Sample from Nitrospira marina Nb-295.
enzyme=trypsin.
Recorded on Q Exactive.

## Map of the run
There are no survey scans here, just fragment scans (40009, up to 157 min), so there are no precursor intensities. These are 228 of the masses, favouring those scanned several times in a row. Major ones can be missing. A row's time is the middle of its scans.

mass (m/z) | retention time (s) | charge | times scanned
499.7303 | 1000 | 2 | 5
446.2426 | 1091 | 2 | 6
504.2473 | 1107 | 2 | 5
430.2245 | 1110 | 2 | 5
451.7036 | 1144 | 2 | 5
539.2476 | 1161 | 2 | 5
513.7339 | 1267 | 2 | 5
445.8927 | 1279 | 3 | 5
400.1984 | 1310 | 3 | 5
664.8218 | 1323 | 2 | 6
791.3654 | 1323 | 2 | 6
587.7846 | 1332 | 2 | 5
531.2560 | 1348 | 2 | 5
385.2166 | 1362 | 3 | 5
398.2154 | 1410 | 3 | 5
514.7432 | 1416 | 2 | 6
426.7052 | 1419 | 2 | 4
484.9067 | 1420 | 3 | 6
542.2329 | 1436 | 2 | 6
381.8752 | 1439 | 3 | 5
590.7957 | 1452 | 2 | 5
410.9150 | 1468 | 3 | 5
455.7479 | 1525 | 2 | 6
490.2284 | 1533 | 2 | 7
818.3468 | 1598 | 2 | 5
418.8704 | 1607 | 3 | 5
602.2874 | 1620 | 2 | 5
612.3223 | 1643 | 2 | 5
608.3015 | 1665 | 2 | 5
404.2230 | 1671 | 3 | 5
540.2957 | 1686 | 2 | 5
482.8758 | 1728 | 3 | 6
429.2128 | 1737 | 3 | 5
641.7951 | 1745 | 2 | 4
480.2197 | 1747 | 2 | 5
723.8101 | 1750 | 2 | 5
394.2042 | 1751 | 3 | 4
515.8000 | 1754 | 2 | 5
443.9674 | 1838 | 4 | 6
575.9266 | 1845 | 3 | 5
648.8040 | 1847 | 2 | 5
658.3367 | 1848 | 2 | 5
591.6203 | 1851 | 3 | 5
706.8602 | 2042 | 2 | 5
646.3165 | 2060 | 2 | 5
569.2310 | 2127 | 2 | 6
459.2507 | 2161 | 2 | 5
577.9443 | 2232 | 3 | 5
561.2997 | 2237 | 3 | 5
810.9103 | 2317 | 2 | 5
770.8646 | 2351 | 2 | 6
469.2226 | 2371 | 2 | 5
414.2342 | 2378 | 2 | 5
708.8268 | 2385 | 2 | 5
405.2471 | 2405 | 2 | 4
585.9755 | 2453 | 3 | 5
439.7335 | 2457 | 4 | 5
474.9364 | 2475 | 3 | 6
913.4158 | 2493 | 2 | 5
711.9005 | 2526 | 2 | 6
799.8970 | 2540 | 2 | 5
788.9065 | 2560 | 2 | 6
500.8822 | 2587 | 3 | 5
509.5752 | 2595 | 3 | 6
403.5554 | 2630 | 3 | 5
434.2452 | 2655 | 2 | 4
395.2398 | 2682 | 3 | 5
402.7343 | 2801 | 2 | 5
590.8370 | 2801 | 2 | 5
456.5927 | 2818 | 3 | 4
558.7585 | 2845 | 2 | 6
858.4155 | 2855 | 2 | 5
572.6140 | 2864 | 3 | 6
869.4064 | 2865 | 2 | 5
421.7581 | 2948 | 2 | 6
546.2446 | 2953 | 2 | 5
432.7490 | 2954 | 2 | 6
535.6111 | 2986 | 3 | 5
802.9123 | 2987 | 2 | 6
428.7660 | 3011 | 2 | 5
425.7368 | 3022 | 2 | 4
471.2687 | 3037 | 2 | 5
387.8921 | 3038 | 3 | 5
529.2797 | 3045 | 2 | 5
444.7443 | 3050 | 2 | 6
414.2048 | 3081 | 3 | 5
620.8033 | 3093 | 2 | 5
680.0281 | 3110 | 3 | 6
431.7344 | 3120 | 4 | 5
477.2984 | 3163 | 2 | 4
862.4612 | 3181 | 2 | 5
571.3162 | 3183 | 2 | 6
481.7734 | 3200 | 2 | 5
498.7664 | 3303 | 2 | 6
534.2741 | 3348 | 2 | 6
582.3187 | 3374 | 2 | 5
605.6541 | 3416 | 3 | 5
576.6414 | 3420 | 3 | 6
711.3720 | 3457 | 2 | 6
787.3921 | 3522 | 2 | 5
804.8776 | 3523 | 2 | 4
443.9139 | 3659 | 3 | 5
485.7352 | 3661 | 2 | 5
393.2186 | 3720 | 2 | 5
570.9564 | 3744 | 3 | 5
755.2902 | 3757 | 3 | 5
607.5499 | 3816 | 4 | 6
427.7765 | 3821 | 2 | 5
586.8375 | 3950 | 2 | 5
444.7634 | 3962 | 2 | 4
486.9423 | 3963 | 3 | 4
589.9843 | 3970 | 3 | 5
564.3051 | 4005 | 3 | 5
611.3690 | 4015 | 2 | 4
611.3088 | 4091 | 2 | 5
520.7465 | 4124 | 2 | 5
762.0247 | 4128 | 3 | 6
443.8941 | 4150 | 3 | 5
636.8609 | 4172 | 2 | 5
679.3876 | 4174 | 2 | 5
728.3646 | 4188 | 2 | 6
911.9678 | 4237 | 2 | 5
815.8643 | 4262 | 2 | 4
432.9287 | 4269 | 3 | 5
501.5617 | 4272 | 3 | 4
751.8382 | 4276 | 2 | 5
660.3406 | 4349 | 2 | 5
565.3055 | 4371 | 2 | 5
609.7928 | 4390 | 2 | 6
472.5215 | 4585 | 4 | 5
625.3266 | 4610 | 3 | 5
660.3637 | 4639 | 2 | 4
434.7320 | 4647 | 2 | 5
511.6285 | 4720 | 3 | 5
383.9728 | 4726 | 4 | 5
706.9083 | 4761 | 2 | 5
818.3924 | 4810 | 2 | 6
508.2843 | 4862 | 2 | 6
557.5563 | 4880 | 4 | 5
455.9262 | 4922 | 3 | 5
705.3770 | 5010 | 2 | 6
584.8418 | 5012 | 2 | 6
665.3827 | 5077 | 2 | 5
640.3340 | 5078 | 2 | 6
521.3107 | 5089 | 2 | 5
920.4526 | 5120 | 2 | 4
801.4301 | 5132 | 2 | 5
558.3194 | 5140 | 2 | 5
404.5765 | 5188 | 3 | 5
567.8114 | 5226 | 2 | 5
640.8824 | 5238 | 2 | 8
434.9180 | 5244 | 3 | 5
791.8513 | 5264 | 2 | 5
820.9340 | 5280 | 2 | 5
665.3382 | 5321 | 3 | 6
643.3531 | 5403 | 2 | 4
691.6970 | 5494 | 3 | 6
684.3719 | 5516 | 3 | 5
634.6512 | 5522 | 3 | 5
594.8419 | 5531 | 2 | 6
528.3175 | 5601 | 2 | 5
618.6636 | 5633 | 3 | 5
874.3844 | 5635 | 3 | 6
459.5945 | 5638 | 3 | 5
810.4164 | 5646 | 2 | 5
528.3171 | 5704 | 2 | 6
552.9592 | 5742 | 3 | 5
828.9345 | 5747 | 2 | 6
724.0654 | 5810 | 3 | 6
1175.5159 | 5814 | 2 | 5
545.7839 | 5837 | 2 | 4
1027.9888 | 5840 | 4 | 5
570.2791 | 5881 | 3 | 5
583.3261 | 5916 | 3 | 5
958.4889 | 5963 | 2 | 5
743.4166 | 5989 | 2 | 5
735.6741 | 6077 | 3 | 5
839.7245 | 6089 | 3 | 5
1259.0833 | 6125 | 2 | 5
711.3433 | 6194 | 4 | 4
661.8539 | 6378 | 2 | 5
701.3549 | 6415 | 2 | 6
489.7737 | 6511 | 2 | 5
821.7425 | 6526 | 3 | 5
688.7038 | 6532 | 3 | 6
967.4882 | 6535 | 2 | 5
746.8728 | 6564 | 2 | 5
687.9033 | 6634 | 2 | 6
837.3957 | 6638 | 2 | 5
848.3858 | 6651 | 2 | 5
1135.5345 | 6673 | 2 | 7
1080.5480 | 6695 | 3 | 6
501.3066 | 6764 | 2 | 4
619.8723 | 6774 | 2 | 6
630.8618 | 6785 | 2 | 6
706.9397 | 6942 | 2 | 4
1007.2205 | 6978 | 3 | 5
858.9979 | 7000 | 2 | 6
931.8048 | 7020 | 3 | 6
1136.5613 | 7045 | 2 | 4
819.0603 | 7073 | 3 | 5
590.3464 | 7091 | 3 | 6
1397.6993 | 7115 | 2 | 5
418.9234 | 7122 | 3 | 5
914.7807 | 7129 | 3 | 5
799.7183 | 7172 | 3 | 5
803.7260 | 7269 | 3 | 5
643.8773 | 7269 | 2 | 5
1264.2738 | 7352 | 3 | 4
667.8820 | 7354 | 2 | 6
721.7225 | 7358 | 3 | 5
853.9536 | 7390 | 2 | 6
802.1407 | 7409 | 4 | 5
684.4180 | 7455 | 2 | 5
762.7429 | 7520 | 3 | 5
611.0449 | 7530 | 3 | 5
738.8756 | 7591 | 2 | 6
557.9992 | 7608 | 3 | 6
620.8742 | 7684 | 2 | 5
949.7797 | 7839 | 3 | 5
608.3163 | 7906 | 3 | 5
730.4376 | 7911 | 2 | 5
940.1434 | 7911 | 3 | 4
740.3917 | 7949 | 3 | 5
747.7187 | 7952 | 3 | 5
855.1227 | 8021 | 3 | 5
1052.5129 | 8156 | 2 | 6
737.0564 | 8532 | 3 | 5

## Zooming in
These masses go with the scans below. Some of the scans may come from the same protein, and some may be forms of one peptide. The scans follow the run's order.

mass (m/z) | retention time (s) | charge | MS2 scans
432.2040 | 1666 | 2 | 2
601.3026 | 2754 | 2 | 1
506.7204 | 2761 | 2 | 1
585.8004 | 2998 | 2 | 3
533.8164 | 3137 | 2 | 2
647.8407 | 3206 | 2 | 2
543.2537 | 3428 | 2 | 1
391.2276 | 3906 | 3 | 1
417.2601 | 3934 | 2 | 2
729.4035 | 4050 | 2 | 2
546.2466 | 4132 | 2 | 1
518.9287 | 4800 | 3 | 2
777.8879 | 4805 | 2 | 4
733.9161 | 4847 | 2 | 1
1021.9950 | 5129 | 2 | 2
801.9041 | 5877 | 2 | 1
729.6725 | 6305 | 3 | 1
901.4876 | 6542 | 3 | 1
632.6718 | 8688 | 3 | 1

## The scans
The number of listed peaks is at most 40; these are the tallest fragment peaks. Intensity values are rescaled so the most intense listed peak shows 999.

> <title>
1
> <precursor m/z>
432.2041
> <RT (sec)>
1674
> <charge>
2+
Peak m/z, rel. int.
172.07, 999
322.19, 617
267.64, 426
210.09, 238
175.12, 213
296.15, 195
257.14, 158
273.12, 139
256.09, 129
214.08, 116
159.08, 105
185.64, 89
Peptide matches:
1. NGTGPDFR (probable, 95%)
From: Plastocyanin-like domain-containing protein (NITMOv2_3660, A0A0K2GHG0, Nitrospira moscoviensis)
Peak labels: internal-GT (159.08); b2 (172.07); y1 (175.12); b3-NH3 (256.09); y4++ (267.64); b3 (273.12); y5++ (296.15); y2 (322.19)

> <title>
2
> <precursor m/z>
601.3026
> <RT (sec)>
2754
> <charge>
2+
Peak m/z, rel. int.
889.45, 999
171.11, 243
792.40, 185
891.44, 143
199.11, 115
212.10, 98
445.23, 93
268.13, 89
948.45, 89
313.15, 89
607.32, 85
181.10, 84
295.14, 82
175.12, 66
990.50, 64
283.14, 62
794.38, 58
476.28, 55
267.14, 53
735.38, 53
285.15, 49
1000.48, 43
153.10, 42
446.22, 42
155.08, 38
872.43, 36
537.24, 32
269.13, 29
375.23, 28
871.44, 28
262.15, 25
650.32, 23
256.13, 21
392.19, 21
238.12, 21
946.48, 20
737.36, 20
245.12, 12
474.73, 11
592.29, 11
Peptide matches:
1. GGPTPGQMTLSR (secure, 99%)
From: Putative Quinol-cytochrome c reductase, cytochrome b subunit (NITMOv2_0735, A0A0K2G872, Nitrospira moscoviensis)
Peak labels: internal-GP (155.08); internal-PT-CO (171.11); y1 (175.12); internal-PT-H2O (181.10); internal-PT (199.11); b3 (212.10); internal-GPT-H2O (238.12); y2-NH3 (245.12); internal-GPT (256.13); y2 (262.15); internal-PGQ (283.14); a4 (285.15); b4-H2O (295.14); b4 (313.15); y3 (375.23); b5-H2O (392.19); y8++ (445.23); y4 (476.28); p-H2O++ (592.29); y5 (607.32); y6 (735.38); y7 (792.40); y8-H2O (871.44); y8-NH3 (872.43); y8 (889.45); y9 (990.50)

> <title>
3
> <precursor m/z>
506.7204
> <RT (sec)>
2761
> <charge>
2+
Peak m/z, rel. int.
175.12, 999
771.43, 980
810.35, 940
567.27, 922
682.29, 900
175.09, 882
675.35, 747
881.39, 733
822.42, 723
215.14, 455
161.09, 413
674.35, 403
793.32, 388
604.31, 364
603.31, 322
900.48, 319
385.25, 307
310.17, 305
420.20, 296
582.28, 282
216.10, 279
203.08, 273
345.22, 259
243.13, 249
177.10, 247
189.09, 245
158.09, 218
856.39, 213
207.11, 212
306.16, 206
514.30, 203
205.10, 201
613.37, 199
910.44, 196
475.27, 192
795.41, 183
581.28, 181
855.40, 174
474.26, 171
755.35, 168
Peptide matches:
1. MAQDFNMR (secure, 99%)
From: DNA gyrase subunit A (gyrA, A0A0K2G694, Nitrospira moscoviensis)
Peak labels: y1-NH3 (158.09); a2 (175.09); y1 (175.12); b2 (203.08); y2 (306.16); y3 (420.20); y4 (567.27); y5 (682.29); y6-NH3 (793.32); y6 (810.35); y7 (881.39)

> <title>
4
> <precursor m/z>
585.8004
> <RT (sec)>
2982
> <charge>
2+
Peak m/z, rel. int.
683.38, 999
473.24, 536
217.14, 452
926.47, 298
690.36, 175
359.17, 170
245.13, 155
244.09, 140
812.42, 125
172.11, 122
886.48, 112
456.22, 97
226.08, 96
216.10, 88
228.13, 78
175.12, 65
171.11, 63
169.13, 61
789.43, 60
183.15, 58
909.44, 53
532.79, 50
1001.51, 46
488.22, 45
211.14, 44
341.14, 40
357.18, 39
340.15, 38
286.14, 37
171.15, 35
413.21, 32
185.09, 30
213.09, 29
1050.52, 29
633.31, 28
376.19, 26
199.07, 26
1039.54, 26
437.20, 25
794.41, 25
Peptide matches: no peptide assigned

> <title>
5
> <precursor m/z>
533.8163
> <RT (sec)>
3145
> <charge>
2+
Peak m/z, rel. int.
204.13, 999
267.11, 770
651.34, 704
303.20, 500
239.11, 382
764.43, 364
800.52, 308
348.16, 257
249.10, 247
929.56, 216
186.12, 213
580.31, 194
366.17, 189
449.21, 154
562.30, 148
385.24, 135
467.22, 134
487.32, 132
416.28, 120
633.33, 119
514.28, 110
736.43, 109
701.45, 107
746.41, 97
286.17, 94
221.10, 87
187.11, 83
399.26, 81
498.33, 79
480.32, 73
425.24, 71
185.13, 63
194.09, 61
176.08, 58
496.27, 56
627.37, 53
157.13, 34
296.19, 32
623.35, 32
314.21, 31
Peptide matches: no confident match

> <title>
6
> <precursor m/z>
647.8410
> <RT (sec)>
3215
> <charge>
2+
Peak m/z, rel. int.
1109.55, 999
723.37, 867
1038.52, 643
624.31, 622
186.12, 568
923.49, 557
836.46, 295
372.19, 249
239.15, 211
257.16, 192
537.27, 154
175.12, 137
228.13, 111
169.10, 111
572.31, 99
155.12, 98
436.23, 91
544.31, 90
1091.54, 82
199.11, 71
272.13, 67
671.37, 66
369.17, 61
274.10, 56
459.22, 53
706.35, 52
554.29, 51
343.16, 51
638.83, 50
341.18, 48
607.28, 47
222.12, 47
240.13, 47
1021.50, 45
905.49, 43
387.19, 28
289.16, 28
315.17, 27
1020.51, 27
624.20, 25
Peptide matches: none found

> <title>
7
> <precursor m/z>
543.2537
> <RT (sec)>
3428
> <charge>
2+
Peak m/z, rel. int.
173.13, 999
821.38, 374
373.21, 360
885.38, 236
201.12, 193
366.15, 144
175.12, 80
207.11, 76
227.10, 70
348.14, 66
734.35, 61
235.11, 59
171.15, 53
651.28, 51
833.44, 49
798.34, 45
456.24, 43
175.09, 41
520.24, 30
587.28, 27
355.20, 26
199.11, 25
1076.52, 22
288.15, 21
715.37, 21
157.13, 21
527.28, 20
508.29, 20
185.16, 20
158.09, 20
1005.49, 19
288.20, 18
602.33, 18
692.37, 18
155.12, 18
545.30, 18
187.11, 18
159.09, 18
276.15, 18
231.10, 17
Peptide matches:
1. TVSFMM[+15.9949]PEK (probable, 95%)
From: Plastocyanin-like domain-containing protein (NITMOv2_3660, A0A0K2GHG0, Nitrospira moscoviensis)
Peak labels: a2 (173.13); internal-VS (187.11); internal-PE-CO (199.11); b2 (201.12); internal-SF-CO (207.11); internal-PE (227.10); internal-SF (235.11); y2 (276.15); b3 (288.15); y3-H2O (355.20); internal-SFM (366.15); y3 (373.21); y4-CH4SO (456.24); y4 (520.24); y5-CH4SO (587.28); y5 (651.28); y6-CH4SO (734.35); y6 (798.34); y7-CH4SO (821.38); y7 (885.38)

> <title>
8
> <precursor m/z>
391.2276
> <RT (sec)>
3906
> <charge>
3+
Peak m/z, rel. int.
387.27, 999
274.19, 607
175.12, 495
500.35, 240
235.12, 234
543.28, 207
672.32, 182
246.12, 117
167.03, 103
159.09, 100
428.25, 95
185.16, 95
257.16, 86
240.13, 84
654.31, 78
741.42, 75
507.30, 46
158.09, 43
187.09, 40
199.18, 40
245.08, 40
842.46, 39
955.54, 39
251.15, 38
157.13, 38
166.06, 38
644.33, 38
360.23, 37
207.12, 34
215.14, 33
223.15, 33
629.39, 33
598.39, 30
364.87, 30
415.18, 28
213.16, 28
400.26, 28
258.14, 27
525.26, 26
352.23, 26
Peptide matches:
1. KEGLDELIVR (secure, 99%)
From: CTP synthase (pyrG, A0A0K2GFH0, Nitrospira moscoviensis)
Peak labels: y1-NH3 (158.09); y1 (175.12); internal-IV-CO (185.16); internal-IV (213.16); b2-H2O (240.13); internal-DE (245.08); y2-NH3 (257.16); b2 (258.14); y2 (274.19); y3 (387.27); a4 (400.26); internal-EGLD (415.18); b4 (428.25); y4 (500.35); b5-H2O (525.26); b5 (543.28); y5 (629.39); b6-H2O (654.31); b6 (672.32)

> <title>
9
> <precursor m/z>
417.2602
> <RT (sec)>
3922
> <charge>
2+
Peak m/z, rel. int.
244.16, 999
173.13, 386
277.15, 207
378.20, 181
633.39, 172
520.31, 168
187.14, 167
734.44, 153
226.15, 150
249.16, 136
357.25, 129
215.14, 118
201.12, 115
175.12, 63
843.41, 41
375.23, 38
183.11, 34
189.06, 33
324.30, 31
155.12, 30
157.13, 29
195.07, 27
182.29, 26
Peptide matches:
1. VTIYLPK (secure, 99%)
From: Acetate--CoA ligase (acsA, A0A0K2GF43, Nitrospira moscoviensis)
Peak labels: a2 (173.13); b2-H2O (183.11); internal-TI-CO (187.14); b2 (201.12); internal-TI (215.14); y2-H2O (226.15); y2 (244.16); internal-IY-CO (249.16); internal-IY (277.15); y3 (357.25); internal-TIY (378.20); y4 (520.31); y5 (633.39); y6 (734.44)

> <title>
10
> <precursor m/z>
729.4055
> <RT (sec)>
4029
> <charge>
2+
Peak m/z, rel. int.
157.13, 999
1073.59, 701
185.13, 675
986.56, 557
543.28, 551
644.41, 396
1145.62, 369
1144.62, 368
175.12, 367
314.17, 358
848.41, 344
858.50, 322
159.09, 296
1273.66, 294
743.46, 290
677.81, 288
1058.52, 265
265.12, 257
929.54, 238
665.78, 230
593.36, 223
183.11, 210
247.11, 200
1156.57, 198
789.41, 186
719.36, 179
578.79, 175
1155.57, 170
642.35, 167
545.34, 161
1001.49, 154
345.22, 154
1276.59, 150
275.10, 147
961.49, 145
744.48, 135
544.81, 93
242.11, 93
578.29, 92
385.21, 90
Peptide matches: unassigned

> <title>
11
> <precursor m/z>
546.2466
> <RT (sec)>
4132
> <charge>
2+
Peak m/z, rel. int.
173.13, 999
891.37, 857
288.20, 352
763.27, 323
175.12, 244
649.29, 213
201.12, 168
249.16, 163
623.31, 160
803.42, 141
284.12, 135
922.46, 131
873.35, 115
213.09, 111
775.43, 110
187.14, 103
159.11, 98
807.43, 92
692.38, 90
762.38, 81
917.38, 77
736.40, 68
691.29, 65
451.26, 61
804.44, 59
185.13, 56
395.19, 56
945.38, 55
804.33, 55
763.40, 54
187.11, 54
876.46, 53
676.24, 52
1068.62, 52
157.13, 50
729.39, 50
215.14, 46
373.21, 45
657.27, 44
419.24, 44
Against scan 7, the neutral mass is about 5.99 Da heavier. The peaks in common include scan 7's b2. Moved by the same mass: scan 7's y5 to 657.27, y6 to 804.33, y7 to 891.37.
Peptide matches:
1. TVSFMMPEK plus a sodium ion in place of a proton (+21.982 Da), site not determined (probable, 90%)
From: Plastocyanin-like domain-containing protein (NITMOv2_3660, A0A0K2GHG0, Nitrospira moscoviensis)
Peak labels: internal-VS-CO (159.11); a2 (173.13); internal-VS (187.11); b2 (201.12); y3 (395.19); y5 (657.27); y6 (804.33); y7-H2O (873.35); y7 (891.37); a8 (917.38); b8 (945.38)

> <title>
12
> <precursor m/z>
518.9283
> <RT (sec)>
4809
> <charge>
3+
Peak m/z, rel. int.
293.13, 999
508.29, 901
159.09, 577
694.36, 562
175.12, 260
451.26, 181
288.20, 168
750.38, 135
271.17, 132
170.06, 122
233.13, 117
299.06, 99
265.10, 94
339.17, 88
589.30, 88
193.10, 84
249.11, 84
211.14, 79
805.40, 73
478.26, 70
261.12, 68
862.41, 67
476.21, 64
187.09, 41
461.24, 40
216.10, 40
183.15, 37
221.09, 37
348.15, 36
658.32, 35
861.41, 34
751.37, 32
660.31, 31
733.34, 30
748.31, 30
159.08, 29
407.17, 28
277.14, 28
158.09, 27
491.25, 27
Peptide matches:
1. LPYSQSGQWGYLR (secure, 99%)
From: Plastocyanin-like domain-containing protein (NITMOv2_3660, A0A0K2GHG0, Nitrospira moscoviensis)
Peak labels: y1-NH3 (158.09); Imm-W (159.09); y1 (175.12); a2 (183.15); internal-GY-CO (193.10); b2 (211.14); internal-SQ (216.10); internal-GY (221.09); internal-PY-CO (233.13); internal-PY (261.12); y2-NH3 (271.17); y2 (288.20); y5-NH3++ (339.17); internal-PYS (348.15); internal-WGY (407.17); y3 (451.26); b4 (461.24); internal-PYSQ (476.21); y4-NH3 (491.25); y4 (508.29); b5 (589.30); b6-H2O (658.32); y5 (694.36); b7 (733.34); y6-NH3 (805.40); b8 (861.41); y7-NH3 (862.41)

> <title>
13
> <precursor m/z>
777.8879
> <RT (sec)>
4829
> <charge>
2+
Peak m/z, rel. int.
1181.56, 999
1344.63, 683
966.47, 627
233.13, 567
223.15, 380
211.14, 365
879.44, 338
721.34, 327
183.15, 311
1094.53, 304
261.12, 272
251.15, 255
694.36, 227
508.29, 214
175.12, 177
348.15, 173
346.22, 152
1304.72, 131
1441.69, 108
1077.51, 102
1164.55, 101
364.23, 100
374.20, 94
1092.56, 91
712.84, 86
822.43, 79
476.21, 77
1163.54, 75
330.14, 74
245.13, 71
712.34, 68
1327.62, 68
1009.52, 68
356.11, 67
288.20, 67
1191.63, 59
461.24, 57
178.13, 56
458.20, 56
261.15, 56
The same neutral mass as scan 12, in a different charge state and at about the same time. Recurring here: scan 12's b2, b4, y1, y2, y4 and y5.
Peptide matches:
1. LPYSQSGQWGYLR (secure, 99%)
From: Plastocyanin-like domain-containing protein (NITMOv2_3660, A0A0K2GHG0, Nitrospira moscoviensis)
Peak labels: y1 (175.12); a2 (183.15); b2 (211.14); internal-PY-CO (233.13); internal-PY (261.12); y2 (288.20); internal-PYS-H2O (330.14); internal-PYS (348.15); b3 (374.20); b4 (461.24); internal-PYSQ (476.21); y4 (508.29); y5 (694.36); y12-H2O++ (712.34); y12-NH3++ (712.84); y12++ (721.34); y7 (879.44); y8 (966.47); y9-NH3 (1077.51); y9 (1094.53); y10 (1181.56); y11 (1344.63); y12 (1441.69)

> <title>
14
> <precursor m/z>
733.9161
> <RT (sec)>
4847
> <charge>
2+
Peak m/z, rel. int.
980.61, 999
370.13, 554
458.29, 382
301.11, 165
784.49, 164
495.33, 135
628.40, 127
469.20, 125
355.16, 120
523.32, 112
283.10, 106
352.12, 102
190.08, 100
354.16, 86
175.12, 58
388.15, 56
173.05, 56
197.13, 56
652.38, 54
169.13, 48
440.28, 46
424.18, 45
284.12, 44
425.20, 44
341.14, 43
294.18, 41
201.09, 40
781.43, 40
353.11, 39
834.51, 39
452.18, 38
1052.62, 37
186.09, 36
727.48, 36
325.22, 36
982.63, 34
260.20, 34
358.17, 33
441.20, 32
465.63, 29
Peptide matches:
1. DGQSVPVGVGLPTIK (secure, 99%)
From: Putative peptidase (tldD, A0A0K2GAC9, Nitrospira moscoviensis)
Peak labels: internal-VP-CO (169.13); b2 (173.05); internal-GQ (186.09); internal-VP (197.13); y2 (260.20); b3-H2O (283.10); b3 (301.11); b4-H2O (370.13); b4 (388.15); y4-H2O (440.28); y4 (458.29); b5-H2O (469.20); internal-PVGVGL (523.32); y6 (628.40); y7 (727.48); y8 (784.49); y10 (980.61)

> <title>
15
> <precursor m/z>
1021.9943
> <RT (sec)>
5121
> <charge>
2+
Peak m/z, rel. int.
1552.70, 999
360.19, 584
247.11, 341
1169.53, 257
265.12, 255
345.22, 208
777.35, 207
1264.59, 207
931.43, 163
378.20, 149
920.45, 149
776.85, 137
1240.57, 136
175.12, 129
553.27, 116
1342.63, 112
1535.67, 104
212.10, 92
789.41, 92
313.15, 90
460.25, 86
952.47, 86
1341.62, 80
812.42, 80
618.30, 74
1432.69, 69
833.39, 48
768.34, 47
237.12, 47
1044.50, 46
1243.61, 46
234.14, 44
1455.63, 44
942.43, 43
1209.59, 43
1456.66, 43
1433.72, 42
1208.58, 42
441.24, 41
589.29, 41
Peptide matches:
1. YTILPNTAGC[+57.0215]YTVEDAVR (secure, 99%)
From: Thiazole synthase (thiG, A0A0K2GH65, Nitrospira moscoviensis)
Peak labels: y1 (175.12); internal-PN (212.10); a2 (237.12); b2-H2O (247.11); b2 (265.12); internal-PNT (313.15); y3 (345.22); b3-H2O (360.19); b3 (378.20); y4 (460.25); y5 (589.29); y14-NH3++ (768.34); y14++ (776.85); y14++ 13C (777.35); y7 (789.41); y15++ (833.39); y8 (952.47); y10 (1169.53); y11 (1240.57); y12 (1341.62); y12 13C (1342.63); y13 (1455.63); y14-NH3 (1535.67); y14 (1552.70)

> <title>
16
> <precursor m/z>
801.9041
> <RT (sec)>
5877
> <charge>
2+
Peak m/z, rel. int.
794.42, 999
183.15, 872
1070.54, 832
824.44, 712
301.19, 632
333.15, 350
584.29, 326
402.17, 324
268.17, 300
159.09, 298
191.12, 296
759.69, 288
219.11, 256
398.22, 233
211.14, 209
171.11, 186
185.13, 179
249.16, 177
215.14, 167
Peptide matches:
1. FANSIFEPIWNHK (secure, 99%)
From: Glucose-6-phosphate 1-dehydrogenase (zwf1, A0A0K2GB65, Nitrospira moscoviensis)
Peak labels: Imm-W (159.09); internal-PI-CO (183.15); a2 (191.12); internal-PI (211.14); b2 (219.11); b3 (333.15); y3 (398.22); b4-H2O (402.17); y4 (584.29); y6 (794.42); y8 (1070.54)

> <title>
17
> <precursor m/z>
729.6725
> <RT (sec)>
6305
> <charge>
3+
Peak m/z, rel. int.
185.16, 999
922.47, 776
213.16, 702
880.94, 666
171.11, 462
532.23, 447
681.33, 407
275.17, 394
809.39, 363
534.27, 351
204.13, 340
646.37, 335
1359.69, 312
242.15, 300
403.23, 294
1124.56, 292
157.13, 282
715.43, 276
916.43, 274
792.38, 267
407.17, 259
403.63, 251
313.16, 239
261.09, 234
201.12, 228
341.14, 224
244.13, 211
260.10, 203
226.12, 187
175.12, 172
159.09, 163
Peptide matches:
1. VAMQDATAQM[+15.9949]AMLQFMQAGK (probable, 90%)
2. VAM[+15.9949]QDATAQMAMLQFMQAGK (outside chance, 5%)
From: Aconitate hydratase A (acnA, A0A0K2G845, Nitrospira moscoviensis)
Peak labels (top candidate): b2 (171.11); y2 (204.13); internal-ATA-H2O (226.12); internal-ATA (244.13); y3 (275.17); y4 (403.23); internal-QFM (407.17); y5 (534.27); y6 (681.33); y7-NH3 (792.38); y7 (809.39); b9 (916.43); y8 (922.47); y10 (1124.56)

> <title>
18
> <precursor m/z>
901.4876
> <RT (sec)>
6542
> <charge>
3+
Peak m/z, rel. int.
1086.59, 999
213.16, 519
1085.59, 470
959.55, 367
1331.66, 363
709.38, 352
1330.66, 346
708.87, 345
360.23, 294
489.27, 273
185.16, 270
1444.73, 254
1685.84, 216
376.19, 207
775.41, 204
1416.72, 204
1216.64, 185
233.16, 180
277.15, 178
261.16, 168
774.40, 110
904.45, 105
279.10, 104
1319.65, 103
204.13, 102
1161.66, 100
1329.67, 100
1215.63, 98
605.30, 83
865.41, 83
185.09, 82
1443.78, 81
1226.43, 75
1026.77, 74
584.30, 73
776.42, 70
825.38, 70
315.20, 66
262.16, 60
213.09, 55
Peptide matches:
1. GITNLHVPSDVIIDASMPPVIRDGGK via the M+1 peak (outside chance, 30%)
From: Isocitrate dehydrogenase [NADP] (idh, A0A0K2G8E9, Nitrospira moscoviensis), if the peptide is right
Peak labels: y2 (204.13); y3 (261.16); y4 (376.19); y15-NH3++ (776.42); b21++ (1085.59); y23++ (1215.63)

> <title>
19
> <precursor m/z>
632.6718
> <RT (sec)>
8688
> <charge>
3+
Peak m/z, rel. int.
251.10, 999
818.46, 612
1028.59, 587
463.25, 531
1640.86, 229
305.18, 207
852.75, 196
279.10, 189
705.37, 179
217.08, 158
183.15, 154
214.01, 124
Peptide matches:
1. DYLTDLFPILEIGTSAK (probable, 90%)
From: Isocitrate dehydrogenase [NADP] (idh, A0A0K2G8E9, Nitrospira moscoviensis)
Peak labels: internal-TD (217.08); a2 (251.10); b2 (279.10); y3 (305.18); y5 (463.25); y7 (705.37); y8 (818.46); y10 (1028.59)

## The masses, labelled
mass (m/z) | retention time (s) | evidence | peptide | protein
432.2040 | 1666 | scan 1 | NGTGPDFR | Plastocyanin-like domain-containing protein (A0A0K2GHG0)
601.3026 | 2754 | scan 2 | GGPTPGQMTLSR | Putative Quinol-cytochrome c reductase, cytochrome b subunit (A0A0K2G872)
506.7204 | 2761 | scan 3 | MAQDFNMR | gyrA
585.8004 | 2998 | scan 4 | no label | -
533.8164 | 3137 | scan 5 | no label | -
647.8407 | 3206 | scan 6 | no label | -
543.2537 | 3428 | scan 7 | TVSFMM[+15.9949]PEK | Plastocyanin-like domain-containing protein (A0A0K2GHG0)
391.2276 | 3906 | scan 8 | KEGLDELIVR | pyrG
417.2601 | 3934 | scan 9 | VTIYLPK | acsA
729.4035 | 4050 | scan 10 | no label | -
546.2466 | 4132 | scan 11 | TVSFMMPEK with a sodium ion in place of a proton (+21.982 Da); the site is not settled | Plastocyanin-like domain-containing protein (A0A0K2GHG0)
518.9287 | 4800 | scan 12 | LPYSQSGQWGYLR | Plastocyanin-like domain-containing protein (A0A0K2GHG0)
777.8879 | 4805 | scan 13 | LPYSQSGQWGYLR | Plastocyanin-like domain-containing protein (A0A0K2GHG0)
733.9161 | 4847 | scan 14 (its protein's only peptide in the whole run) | DGQSVPVGVGLPTIK | tldD (rests on one peptide)
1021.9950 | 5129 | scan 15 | YTILPNTAGC[+57.0215]YTVEDAVR | thiG
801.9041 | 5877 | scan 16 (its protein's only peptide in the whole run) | FANSIFEPIWNHK | zwf1 (rests on one peptide)
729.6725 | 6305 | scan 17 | VAMQDATAQM[+15.9949]AMLQFMQAGK (site uncertain) | acnA
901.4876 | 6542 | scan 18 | GITNLHVPSDVIIDASMPPVIRDGGK via the M+1 peak (only a guess) | idh, if the peptide is right
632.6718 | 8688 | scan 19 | DYLTDLFPILEIGTSAK | idh

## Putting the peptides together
- Scans 1, 7, 11, 12 and 13: 3 peptides of Plastocyanin-like domain-containing protein (NITMOv2_3660, A0A0K2GHG0, Nitrospira moscoviensis). These scans cover residues 329-336, 1041-1049 and 1566-1578 of its 1614 residues.